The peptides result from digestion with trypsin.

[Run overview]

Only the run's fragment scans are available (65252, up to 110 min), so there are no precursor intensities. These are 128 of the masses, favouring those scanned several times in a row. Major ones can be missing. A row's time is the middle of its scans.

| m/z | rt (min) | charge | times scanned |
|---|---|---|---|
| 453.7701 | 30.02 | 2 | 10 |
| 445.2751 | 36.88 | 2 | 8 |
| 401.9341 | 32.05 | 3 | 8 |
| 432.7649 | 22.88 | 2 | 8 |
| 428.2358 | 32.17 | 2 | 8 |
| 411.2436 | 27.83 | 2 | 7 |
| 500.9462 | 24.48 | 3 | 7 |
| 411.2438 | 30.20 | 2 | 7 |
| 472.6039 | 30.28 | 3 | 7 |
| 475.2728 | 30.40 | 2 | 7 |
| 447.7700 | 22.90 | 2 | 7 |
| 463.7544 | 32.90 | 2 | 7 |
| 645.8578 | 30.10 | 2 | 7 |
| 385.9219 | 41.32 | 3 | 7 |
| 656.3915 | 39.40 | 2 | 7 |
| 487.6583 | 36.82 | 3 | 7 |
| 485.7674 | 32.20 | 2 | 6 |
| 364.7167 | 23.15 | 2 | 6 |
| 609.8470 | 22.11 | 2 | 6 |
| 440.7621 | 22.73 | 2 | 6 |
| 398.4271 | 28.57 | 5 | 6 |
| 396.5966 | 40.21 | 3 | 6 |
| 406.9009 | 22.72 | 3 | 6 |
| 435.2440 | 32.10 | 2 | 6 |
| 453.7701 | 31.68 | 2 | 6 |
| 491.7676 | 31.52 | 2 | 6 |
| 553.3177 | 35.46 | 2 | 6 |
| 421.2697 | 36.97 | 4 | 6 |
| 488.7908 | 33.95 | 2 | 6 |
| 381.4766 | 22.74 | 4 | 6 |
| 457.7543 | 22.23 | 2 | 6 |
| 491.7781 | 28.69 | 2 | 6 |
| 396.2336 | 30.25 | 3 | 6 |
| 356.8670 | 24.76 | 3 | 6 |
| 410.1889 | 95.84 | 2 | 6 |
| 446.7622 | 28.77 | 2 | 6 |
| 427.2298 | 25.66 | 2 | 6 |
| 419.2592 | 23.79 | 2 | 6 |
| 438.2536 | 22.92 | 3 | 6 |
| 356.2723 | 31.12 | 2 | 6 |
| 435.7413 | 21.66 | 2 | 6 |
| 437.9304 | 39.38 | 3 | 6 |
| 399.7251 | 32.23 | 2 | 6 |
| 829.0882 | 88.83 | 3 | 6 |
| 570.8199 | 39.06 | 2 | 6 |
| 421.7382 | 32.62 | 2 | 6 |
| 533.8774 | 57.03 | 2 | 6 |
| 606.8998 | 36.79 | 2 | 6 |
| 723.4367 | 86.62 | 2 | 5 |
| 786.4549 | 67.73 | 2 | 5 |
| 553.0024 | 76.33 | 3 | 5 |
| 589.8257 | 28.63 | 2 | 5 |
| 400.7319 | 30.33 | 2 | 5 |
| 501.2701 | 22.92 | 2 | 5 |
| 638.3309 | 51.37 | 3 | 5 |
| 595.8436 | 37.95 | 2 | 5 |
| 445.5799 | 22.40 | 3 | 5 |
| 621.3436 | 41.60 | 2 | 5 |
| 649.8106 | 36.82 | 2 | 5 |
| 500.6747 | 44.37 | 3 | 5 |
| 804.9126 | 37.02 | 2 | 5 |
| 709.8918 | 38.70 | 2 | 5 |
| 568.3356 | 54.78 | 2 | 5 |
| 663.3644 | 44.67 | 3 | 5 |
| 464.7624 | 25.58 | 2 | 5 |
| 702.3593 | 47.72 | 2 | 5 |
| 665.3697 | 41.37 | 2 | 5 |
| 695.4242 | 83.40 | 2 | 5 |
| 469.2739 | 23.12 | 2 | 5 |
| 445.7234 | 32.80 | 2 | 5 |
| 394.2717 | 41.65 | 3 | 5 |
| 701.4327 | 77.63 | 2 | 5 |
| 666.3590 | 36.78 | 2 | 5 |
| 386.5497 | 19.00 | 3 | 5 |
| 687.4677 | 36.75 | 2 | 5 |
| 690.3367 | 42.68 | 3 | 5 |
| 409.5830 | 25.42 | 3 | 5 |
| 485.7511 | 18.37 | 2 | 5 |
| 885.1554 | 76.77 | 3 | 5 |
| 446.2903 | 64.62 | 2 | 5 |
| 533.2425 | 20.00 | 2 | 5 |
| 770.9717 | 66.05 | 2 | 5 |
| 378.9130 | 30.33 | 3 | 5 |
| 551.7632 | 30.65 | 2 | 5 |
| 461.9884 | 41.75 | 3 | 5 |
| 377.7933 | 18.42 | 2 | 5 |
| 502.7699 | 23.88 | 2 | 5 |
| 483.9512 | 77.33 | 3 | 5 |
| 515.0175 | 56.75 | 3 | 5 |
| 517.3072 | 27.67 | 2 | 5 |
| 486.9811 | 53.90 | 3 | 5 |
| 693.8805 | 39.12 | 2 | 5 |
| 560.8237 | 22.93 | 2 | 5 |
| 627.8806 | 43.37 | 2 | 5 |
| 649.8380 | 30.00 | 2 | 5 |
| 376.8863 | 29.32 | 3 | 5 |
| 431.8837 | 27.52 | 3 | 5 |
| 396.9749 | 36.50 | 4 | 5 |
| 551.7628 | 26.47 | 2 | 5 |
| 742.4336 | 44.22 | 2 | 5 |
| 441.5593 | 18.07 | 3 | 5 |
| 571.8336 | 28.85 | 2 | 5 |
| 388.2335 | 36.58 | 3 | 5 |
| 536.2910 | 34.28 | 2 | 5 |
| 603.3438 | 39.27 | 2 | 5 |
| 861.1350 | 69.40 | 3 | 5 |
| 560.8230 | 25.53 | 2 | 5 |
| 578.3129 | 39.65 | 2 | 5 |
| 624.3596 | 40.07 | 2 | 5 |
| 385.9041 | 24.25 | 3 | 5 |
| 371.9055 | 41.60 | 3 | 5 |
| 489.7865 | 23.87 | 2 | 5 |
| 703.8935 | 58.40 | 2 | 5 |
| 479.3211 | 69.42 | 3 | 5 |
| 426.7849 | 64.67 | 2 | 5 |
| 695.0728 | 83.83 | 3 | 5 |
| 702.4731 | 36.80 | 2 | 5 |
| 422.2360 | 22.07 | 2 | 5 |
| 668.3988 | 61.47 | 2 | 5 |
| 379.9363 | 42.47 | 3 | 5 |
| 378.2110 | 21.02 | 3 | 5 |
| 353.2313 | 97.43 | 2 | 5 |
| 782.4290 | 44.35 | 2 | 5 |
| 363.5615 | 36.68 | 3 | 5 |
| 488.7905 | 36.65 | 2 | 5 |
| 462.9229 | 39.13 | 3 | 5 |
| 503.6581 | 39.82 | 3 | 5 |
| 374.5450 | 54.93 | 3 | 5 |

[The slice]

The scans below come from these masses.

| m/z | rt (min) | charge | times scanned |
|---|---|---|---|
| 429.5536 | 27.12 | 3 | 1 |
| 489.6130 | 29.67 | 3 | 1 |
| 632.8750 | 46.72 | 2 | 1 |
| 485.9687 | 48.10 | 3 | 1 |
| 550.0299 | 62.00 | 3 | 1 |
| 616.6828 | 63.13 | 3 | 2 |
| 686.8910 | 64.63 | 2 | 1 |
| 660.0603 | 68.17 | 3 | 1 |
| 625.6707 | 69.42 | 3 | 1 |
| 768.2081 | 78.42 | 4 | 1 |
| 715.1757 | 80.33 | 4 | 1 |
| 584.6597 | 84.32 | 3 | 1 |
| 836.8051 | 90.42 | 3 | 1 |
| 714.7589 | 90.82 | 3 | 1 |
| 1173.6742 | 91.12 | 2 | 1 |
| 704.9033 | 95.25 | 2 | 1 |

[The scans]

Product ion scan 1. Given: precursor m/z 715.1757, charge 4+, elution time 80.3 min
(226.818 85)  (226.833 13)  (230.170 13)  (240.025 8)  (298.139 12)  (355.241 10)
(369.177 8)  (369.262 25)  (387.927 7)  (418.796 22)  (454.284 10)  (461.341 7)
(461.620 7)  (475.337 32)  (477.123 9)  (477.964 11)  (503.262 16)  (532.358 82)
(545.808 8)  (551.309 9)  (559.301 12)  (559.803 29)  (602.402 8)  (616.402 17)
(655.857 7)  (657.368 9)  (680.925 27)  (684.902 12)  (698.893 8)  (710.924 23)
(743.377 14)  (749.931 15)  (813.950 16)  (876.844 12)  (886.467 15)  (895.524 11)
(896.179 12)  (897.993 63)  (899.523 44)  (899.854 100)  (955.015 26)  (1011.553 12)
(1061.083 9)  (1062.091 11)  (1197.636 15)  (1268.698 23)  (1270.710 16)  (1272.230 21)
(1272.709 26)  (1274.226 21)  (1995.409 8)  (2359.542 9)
Putative IDs:
- (tmtpro)-K(tmtpro)VINPAEAIVNLNLAEQTRR	0.90
Ion assignments:
- 532.358: b4^2
- 897.993: y16^2
- 475.337: b3^2
- 680.925: b7^2
- 955.015: y17^2
- 369.262: b1^2
- 710.924: prec-NH3^4
- 418.796: b2^2
- 616.402: b6^2
- 813.950: y14^2
- 1197.636: y10-NH3
- 743.377: y6-NH3
- 298.139: int PAE
- 1011.553: y18^2
- 1061.083: y19^2
- 657.368: y11^2
- 369.177: int PAEA

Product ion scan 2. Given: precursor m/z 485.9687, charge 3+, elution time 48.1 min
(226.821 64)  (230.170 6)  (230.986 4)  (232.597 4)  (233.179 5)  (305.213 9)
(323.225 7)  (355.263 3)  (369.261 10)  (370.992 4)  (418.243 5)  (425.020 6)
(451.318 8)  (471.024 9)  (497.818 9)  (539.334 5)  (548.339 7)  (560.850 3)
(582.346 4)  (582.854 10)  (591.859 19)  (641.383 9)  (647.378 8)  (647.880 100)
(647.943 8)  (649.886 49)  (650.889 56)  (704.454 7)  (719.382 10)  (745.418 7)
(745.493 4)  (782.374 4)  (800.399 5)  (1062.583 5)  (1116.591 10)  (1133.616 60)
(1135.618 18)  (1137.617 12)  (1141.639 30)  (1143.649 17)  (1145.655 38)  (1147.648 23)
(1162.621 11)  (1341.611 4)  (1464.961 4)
Putative IDs:
- (tmtpro)-K(tmtpro)AWTSVR	0.75
- none of these	0.25
Ion assignments:
- 591.859: b5^2
- 582.854: b5-H2O^2
- 719.382: y6
- 369.261: b1^2
- 497.818: b3^2
- 305.213: cleaved tag
- 548.339: b4^2
- 539.334: b4-H2O^2

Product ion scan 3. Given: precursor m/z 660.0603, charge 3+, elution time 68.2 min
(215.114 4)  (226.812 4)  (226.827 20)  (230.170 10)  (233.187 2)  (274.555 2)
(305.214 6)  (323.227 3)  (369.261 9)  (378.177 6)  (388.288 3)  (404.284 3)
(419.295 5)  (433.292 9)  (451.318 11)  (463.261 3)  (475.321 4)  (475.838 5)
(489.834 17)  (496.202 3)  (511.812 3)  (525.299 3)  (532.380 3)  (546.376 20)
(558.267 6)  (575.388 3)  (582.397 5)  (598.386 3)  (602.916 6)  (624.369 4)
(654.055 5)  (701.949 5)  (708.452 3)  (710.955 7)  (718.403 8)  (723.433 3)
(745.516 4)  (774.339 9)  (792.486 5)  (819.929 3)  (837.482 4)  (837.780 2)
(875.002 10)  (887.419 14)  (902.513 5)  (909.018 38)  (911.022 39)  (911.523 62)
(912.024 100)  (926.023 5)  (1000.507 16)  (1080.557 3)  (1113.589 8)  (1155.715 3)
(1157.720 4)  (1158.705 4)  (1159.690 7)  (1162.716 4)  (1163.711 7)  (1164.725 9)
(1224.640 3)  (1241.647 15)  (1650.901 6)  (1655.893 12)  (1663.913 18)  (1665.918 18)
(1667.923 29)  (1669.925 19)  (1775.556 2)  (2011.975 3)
Putative IDs:
- (tmtpro)-K(tmtpro)QIEGMTMK(tmtpro)	0.50
- none of these	0.50
Ion assignments:
- 489.834: b3^2
- 1000.507: y6
- 1241.647: y8
- 451.318: y1
- 1164.725: b5
- 433.292: b2^2
- 369.261: b1^2
- 1113.589: y7
- 305.214: cleaved tag
- 654.055: prec-H2O^3
- 1224.640: y8-NH3

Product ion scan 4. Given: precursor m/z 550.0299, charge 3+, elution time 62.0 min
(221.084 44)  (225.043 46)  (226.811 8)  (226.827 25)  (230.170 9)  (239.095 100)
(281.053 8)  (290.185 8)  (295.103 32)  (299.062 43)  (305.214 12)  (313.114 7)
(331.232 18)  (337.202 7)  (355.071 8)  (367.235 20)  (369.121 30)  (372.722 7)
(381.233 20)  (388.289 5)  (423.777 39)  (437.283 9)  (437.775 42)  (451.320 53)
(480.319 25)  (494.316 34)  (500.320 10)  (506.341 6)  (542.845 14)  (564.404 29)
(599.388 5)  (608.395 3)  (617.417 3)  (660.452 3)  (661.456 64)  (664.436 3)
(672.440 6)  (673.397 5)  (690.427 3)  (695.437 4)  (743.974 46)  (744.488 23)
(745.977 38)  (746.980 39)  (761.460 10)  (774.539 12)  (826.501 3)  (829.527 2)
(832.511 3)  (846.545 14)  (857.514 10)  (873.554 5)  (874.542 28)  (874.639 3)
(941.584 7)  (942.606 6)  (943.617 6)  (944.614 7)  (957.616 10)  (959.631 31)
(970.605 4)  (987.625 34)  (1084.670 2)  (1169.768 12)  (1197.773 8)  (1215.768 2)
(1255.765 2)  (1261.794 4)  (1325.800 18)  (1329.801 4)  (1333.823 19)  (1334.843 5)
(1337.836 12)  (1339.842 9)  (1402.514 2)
Putative IDs:
- (tmtpro)-RTQAILPLK(tmtpro)	0.99
Ion assignments:
- 661.456: y3
- 451.320: y1
- 437.775: b5^2
- 987.625: b6
- 494.316: b6^2
- 959.631: a6
- 564.404: y2
- 874.542: b5
- 381.233: b4^2
- 331.232: y3^2
- 542.845: b7^2
- 846.545: a5
- 774.539: y4
- 1169.768: a8
- 305.214: cleaved tag
- 761.460: b4
- 857.514: b5-NH3
- 1197.773: b8
- 372.722: b4-NH3^2
- 337.202: b3-NH3^2
- 599.388: b8^2
- 673.397: b3-NH3
- 970.605: b6-NH3
- 690.427: b3
- 1084.670: b7

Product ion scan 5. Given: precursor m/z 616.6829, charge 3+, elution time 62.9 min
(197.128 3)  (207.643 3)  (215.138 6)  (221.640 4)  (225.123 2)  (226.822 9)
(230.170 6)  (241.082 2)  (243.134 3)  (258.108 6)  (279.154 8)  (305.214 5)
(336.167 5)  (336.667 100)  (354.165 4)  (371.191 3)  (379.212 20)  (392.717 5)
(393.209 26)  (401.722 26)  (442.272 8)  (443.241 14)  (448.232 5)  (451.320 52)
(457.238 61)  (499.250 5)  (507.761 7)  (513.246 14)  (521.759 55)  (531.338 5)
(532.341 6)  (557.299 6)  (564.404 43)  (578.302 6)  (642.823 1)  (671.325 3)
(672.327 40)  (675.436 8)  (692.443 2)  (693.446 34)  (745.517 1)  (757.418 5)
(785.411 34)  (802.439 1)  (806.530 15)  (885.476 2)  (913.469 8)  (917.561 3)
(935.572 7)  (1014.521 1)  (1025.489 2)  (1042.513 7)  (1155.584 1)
Putative IDs:
- (tmtpro)-HDDLQELELK(tmtpro)	0.99
Ion assignments:
- 336.667: b3^2
- 457.238: b5^2
- 521.759: b6^2
- 451.320: y1
- 564.404: y2
- 672.327: b3
- 693.446: y3
- 785.411: b4
- 393.209: b4^2
- 806.530: y4
- 513.246: b6-NH3^2
- 913.469: b5
- 442.272: b1
- 675.436: y3-H2O
- 279.154: b2^2
- 1042.513: b6
- 935.572: y5
- 557.299: b2
- 258.108: int QE
- 578.302: b7^2
- 215.138: int EL-CO
- 305.214: cleaved tag
- 448.232: b5-H2O^2
- 757.418: a4
- 221.640: b1^2
- 243.134: int EL
- 917.561: y5-H2O
- 371.191: int LQE
- 225.123: int EL-H2O
- 1025.489: b6-NH3
- 885.476: a5
- 642.823: b8^2
- 1014.521: a6

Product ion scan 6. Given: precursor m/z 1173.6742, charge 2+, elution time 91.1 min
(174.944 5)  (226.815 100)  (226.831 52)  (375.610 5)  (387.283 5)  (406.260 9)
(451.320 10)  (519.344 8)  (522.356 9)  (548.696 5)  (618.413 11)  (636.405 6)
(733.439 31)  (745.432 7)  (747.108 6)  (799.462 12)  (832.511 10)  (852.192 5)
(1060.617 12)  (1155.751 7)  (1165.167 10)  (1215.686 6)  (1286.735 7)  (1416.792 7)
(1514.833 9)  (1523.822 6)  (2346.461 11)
Putative IDs:
- (tmtpro)-TIVDVLDATTTLYNAK(tmtpro)	0.99
Ion assignments:
- 733.439: b4
- 799.462: y4
- 1060.617: b7
- 618.413: b3
- 451.320: y1
- 832.511: b5
- 1165.167: prec-NH3^2
- 406.260: b1
- 1514.833: y11
- 522.356: y2
- 519.344: b2
- 1416.792: b11-H2O
- 1286.735: y9
- 1215.686: y8

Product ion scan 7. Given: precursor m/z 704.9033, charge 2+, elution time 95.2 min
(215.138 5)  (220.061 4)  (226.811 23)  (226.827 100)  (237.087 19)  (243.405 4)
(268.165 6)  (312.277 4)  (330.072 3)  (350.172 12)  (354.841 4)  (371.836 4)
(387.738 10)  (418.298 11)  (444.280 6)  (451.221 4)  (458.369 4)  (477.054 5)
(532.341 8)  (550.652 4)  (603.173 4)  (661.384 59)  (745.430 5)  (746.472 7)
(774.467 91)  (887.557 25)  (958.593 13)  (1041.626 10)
Putative IDs:
- (tmtpro)-LGGELLATLW(diox)	0.85
- none of these	0.15
Ion assignments:
- 774.467: b5
- 661.384: b4
- 887.557: b6
- 237.087: y1
- 958.593: b7
- 350.172: y2
- 418.298: b1
- 1041.626: b8-H2O
- 532.341: b3
- 746.472: a5
- 215.138: int TL
- 451.221: y3

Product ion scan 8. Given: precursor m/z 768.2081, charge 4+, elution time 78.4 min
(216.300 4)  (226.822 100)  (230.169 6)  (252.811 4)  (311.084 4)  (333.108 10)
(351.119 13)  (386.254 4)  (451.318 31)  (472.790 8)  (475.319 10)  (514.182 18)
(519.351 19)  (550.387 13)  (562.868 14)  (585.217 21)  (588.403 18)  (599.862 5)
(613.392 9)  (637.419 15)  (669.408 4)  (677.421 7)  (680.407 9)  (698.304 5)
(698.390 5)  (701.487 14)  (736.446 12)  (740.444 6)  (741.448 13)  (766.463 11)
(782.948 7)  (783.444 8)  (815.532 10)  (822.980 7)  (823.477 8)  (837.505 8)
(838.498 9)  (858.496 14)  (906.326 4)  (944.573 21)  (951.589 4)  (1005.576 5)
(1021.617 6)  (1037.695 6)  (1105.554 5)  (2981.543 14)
Putative IDs:
- (tmtpro)-GIILNEPSLIAYQQTSPGK(tmtpro)K(tmtpro)	0.99
Ion assignments:
- 451.318: y1
- 944.573: b6
- 519.351: y4^2
- 588.403: b3
- 562.868: y5^2
- 701.487: b4
- 858.496: y10^2
- 741.448: y8^2
- 815.532: b5
- 475.319: b2
- 613.392: y6^2
- 823.477: y9^2 M+1
- 677.421: y7^2
- 822.980: y9^2
- 1037.695: y4

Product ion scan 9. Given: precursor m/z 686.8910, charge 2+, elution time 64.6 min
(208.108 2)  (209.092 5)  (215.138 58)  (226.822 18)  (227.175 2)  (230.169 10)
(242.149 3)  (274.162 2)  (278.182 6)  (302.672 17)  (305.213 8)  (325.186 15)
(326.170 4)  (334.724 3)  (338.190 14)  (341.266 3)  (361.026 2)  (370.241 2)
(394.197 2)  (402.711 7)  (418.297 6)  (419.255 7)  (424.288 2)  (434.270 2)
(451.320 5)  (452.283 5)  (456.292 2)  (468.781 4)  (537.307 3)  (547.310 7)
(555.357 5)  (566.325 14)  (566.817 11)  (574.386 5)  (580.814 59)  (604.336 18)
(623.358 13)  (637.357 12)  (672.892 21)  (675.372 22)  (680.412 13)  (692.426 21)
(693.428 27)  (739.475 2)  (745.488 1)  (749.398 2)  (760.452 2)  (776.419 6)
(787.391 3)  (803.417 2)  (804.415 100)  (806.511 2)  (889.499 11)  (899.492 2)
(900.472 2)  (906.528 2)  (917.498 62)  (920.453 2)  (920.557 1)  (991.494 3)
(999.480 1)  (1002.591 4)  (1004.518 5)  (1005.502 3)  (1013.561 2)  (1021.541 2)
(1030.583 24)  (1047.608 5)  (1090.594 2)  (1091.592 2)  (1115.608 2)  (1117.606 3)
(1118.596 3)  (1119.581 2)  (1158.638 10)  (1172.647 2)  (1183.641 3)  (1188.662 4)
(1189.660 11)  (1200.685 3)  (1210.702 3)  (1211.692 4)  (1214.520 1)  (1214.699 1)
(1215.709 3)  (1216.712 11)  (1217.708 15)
Putative IDs:
- (tmtpro)-NQGAELIQPV	0.99
Ion assignments:
- 804.415: b5
- 917.498: b6
- 215.138: y2
- 1030.583: b7
- 675.372: b4
- 604.336: b3
- 325.186: y3-H2O
- 889.499: a6
- 1158.638: b8
- 305.213: cleaved tag
- 547.310: b2
- 419.255: b1
- 776.419: a5
- 452.283: int LIQP
- 326.170: y3-NH3
- 1002.591: a7
- 787.391: b5-NH3
- 900.472: b6-NH3
- 1013.561: b7-NH3
- 899.492: b6-H2O

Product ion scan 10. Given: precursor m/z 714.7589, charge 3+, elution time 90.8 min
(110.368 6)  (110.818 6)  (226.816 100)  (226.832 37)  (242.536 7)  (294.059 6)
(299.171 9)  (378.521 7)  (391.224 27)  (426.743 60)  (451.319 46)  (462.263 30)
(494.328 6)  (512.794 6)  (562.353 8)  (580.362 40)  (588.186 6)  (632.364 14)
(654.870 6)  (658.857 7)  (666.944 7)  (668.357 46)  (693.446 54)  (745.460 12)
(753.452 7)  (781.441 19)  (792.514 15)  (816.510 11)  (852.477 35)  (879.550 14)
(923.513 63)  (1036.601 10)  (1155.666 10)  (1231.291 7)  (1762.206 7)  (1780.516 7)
Putative IDs:
- (tmtpro)-FTDIAALNLSVLEK(tmtpro)	0.99
Ion assignments:
- 923.513: b6
- 693.446: y3
- 451.319: y1
- 668.357: b3
- 580.362: y2
- 852.477: b5
- 781.441: b4
- 792.514: y4
- 879.550: y5
- 1036.601: b7
- 299.171: int ALN
- 562.353: y2-H2O

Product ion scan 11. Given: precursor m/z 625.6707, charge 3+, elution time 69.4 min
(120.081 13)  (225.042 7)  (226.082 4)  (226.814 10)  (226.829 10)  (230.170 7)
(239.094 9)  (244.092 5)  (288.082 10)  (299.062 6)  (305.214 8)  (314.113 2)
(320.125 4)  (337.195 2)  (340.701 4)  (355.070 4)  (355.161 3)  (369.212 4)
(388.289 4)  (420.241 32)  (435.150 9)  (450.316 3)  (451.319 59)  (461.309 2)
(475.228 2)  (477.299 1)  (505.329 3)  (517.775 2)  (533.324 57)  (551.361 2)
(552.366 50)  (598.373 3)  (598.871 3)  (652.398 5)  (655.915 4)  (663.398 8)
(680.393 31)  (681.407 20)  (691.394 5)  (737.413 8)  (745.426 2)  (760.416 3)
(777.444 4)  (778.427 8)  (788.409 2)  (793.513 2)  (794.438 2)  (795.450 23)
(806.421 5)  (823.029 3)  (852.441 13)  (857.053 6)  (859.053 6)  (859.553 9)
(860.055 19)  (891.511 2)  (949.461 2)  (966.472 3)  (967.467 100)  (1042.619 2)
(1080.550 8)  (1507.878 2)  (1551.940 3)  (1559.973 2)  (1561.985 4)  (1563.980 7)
Putative IDs:
- (tmtpro)-DIFGDDINETK(tmtpro)	0.99
Ion assignments:
- 967.467: b6
- 451.319: y1
- 533.324: b2
- 552.366: y2
- 420.241: b1
- 680.393: b3
- 795.450: y4
- 681.407: y3
- 120.081: imm(F)
- 852.441: b5
- 288.082: int GDD
- 435.150: int FGDD
- 663.398: y3-H2O
- 778.427: y4-NH3
- 737.413: b4
- 305.214: cleaved tag
- 1080.550: b7
- 652.398: a3
- 244.092: int NE
- 226.082: int NE-H2O
- 320.125: int FGD
- 777.444: y4-H2O
- 505.329: a2
- 949.461: b6-H2O
- 891.511: y5-NH3

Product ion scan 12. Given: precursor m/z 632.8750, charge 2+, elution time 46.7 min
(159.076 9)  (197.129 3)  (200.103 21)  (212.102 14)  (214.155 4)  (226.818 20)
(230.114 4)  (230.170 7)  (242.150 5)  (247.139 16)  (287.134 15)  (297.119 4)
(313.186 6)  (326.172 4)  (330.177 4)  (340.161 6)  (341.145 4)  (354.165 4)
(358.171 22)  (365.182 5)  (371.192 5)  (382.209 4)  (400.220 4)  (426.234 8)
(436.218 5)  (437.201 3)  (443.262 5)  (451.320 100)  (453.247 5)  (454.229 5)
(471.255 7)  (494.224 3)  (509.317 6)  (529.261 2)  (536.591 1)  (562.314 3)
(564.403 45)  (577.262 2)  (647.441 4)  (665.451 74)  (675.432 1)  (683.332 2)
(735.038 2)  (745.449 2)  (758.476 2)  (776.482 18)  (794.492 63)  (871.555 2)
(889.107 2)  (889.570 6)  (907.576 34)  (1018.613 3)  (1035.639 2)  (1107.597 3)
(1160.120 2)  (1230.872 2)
Putative IDs:
- ASAQLETIK(tmtpro)	0.99
Ion assignments:
- 451.320: y1
- 665.451: y3
- 794.492: y4
- 564.403: y2
- 907.576: y5
- 358.171: b4
- 200.103: int AQ
- 776.482: y4-H2O
- 287.134: int SAQ
- 212.102: b3-H2O
- 159.076: b2
- 471.255: b5
- 340.161: b4-H2O
- 313.186: int AQL
- 509.317: y6-H2O^2
- 889.570: y5-H2O
- 443.262: a5
- 454.229: b5-NH3
- 242.150: int QL
- 453.247: b5-H2O
- 371.192: int QLE
- 341.145: b4-NH3
- 214.155: int QL-CO
- 400.220: int SAQL
- 330.177: a4
- 230.114: b3
- 647.441: y3-H2O
- 1018.613: y6-NH3
- 683.332: b7-H2O
- 1035.639: y6

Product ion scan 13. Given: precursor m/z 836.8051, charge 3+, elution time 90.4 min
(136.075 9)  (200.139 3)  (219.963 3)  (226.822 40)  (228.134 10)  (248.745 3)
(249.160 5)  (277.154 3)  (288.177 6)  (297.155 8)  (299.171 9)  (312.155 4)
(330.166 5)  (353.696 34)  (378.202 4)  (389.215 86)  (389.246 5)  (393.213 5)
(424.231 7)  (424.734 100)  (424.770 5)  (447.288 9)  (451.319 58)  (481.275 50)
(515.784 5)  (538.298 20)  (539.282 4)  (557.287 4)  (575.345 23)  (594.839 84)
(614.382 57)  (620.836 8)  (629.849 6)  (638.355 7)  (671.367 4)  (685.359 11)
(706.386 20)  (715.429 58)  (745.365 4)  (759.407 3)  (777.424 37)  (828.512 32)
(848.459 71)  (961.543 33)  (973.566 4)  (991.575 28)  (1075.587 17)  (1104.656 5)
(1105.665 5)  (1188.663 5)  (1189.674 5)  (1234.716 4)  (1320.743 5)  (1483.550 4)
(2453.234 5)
Putative IDs:
- (tmtpro)-AAQMAALNLSEIYLTYK(tmtpro)	0.99
Ion assignments:
- 848.459: b6
- 451.319: y1
- 715.429: y3
- 614.382: y2
- 777.424: b5
- 961.543: b7
- 828.512: y4
- 991.575: y5
- 575.345: b3
- 706.386: b4
- 1075.587: b8
- 228.134: int LN
- 447.288: b2
- 299.171: int ALN
- 136.075: imm(Y)
- 1105.665: y6 M+1
- 1320.743: y8
- 249.160: int IY-CO
- 330.166: int LSE
- 1104.656: y6
- 1189.674: b9 M+1
- 1188.663: b9
- 973.566: y5-H2O
- 378.202: int YLT
- 312.155: int LSE-H2O
- 277.154: int IY
- 200.139: int LN-CO
- 759.407: b5-H2O

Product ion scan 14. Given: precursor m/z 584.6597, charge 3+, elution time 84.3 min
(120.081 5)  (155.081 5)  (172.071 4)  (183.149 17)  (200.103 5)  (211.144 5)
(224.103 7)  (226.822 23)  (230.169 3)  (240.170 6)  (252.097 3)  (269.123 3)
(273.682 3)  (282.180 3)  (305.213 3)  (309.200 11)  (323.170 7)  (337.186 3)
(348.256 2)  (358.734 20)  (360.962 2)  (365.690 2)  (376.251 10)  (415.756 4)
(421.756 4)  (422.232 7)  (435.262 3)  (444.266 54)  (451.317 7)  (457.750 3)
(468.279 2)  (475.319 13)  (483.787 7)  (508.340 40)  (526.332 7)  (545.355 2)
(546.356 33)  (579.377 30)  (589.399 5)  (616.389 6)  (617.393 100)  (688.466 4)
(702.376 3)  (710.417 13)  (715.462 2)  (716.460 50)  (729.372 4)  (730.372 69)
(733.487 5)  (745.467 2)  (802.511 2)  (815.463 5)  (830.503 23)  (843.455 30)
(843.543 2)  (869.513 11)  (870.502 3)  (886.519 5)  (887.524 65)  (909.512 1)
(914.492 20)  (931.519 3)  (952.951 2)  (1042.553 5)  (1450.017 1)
Putative IDs:
- (tmtpro)-YDFLAQMAGK(tmtpro)	0.99
Ion assignments:
- 730.372: b3
- 508.340: y2
- 579.377: y3
- 843.455: b4
- 914.492: b5
- 710.417: y4
- 451.317: y1
- 1042.553: b6
- 815.463: a4
- 120.081: imm(F)
- 702.376: a3
- 305.213: cleaved tag
- 468.279: b1
- 909.512: y6

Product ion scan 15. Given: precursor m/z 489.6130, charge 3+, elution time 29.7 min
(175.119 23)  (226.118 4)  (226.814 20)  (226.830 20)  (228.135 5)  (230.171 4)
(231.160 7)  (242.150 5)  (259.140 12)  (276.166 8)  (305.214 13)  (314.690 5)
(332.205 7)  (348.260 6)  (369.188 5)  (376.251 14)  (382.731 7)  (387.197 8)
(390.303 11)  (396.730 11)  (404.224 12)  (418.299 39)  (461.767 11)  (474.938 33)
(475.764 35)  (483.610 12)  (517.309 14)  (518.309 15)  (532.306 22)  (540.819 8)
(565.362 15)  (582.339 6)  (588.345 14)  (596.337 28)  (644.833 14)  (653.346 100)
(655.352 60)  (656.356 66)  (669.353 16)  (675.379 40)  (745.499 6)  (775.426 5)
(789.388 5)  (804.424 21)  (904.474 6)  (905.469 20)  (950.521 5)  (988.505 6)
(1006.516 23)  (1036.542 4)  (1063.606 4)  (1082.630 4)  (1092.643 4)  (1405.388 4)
Putative IDs:
- (tmtpro)-RTTESALQTR	0.99
Ion assignments:
- 675.379: y6
- 475.764: b6^2
- 596.337: b8^2
- 175.119: y1
- 1006.516: y9
- 532.306: b7^2
- 804.424: y7
- 905.469: y8
- 588.345: y5
- 517.309: y4
- 305.214: cleaved tag
- 404.224: y3
- 483.610: prec-H2O^3
- 259.140: y2-NH3
- 396.730: b4^2
- 276.166: y2
- 387.197: y3-NH3
- 231.160: b1^2
- 332.205: b3^2
- 988.505: y9-H2O
- 775.426: b4-NH3
- 950.521: b6
- 1063.606: b7

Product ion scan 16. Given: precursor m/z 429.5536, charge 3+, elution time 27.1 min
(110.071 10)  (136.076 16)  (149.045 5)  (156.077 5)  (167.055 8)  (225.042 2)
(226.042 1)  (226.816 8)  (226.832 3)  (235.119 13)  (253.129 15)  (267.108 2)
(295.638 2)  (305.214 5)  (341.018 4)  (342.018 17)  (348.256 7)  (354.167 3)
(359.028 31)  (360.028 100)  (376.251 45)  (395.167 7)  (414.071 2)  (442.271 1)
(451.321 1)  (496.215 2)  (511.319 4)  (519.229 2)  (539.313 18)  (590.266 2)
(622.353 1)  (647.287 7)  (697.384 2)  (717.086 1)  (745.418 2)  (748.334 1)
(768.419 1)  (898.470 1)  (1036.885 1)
Putative IDs:
- (tmtpro)-AYTGAEHPH	0.99
Ion assignments:
- 376.251: b1
- 539.313: b2
- 136.076: imm(Y)
- 253.129: y2
- 235.119: y2-H2O
- 110.071: imm(H)
- 647.287: y6
- 348.256: a1
- 395.167: int GAEH
- 305.214: cleaved tag
- 156.077: y1
- 511.319: a2
- 697.384: b4
- 295.638: y5^2
- 519.229: y4
- 590.266: y5
- 748.334: y7
- 622.353: b3-H2O
- 768.419: b5

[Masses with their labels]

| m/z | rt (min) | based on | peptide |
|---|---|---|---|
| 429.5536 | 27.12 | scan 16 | (tmtpro)-AYTGAEHPH |
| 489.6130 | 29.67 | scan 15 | (tmtpro)-RTTESALQTR |
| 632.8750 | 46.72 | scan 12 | ASAQLETIK(tmtpro) |
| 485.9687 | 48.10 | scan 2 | (tmtpro)-K(tmtpro)AWTSVR (uncertain) |
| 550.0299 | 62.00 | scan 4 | (tmtpro)-RTQAILPLK(tmtpro) |
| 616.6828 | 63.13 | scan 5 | (tmtpro)-HDDLQELELK(tmtpro) |
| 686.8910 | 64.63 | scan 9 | (tmtpro)-NQGAELIQPV |
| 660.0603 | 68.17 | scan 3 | (tmtpro)-K(tmtpro)QIEGMTMK(tmtpro) (uncertain) |
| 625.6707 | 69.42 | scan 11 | (tmtpro)-DIFGDDINETK(tmtpro) |
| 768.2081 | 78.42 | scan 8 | (tmtpro)-GIILNEPSLIAYQQTSPGK(tmtpro)K(tmtpro) |
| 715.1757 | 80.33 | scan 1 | (tmtpro)-K(tmtpro)VINPAEAIVNLNLAEQTRR |
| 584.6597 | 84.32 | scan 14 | (tmtpro)-YDFLAQMAGK(tmtpro) |
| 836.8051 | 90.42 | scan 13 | (tmtpro)-AAQMAALNLSEIYLTYK(tmtpro) |
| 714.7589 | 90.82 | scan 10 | (tmtpro)-FTDIAALNLSVLEK(tmtpro) |
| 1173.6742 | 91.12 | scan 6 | (tmtpro)-TIVDVLDATTTLYNAK(tmtpro) |
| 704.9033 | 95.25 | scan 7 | (tmtpro)-LGGELLATLW(diox) |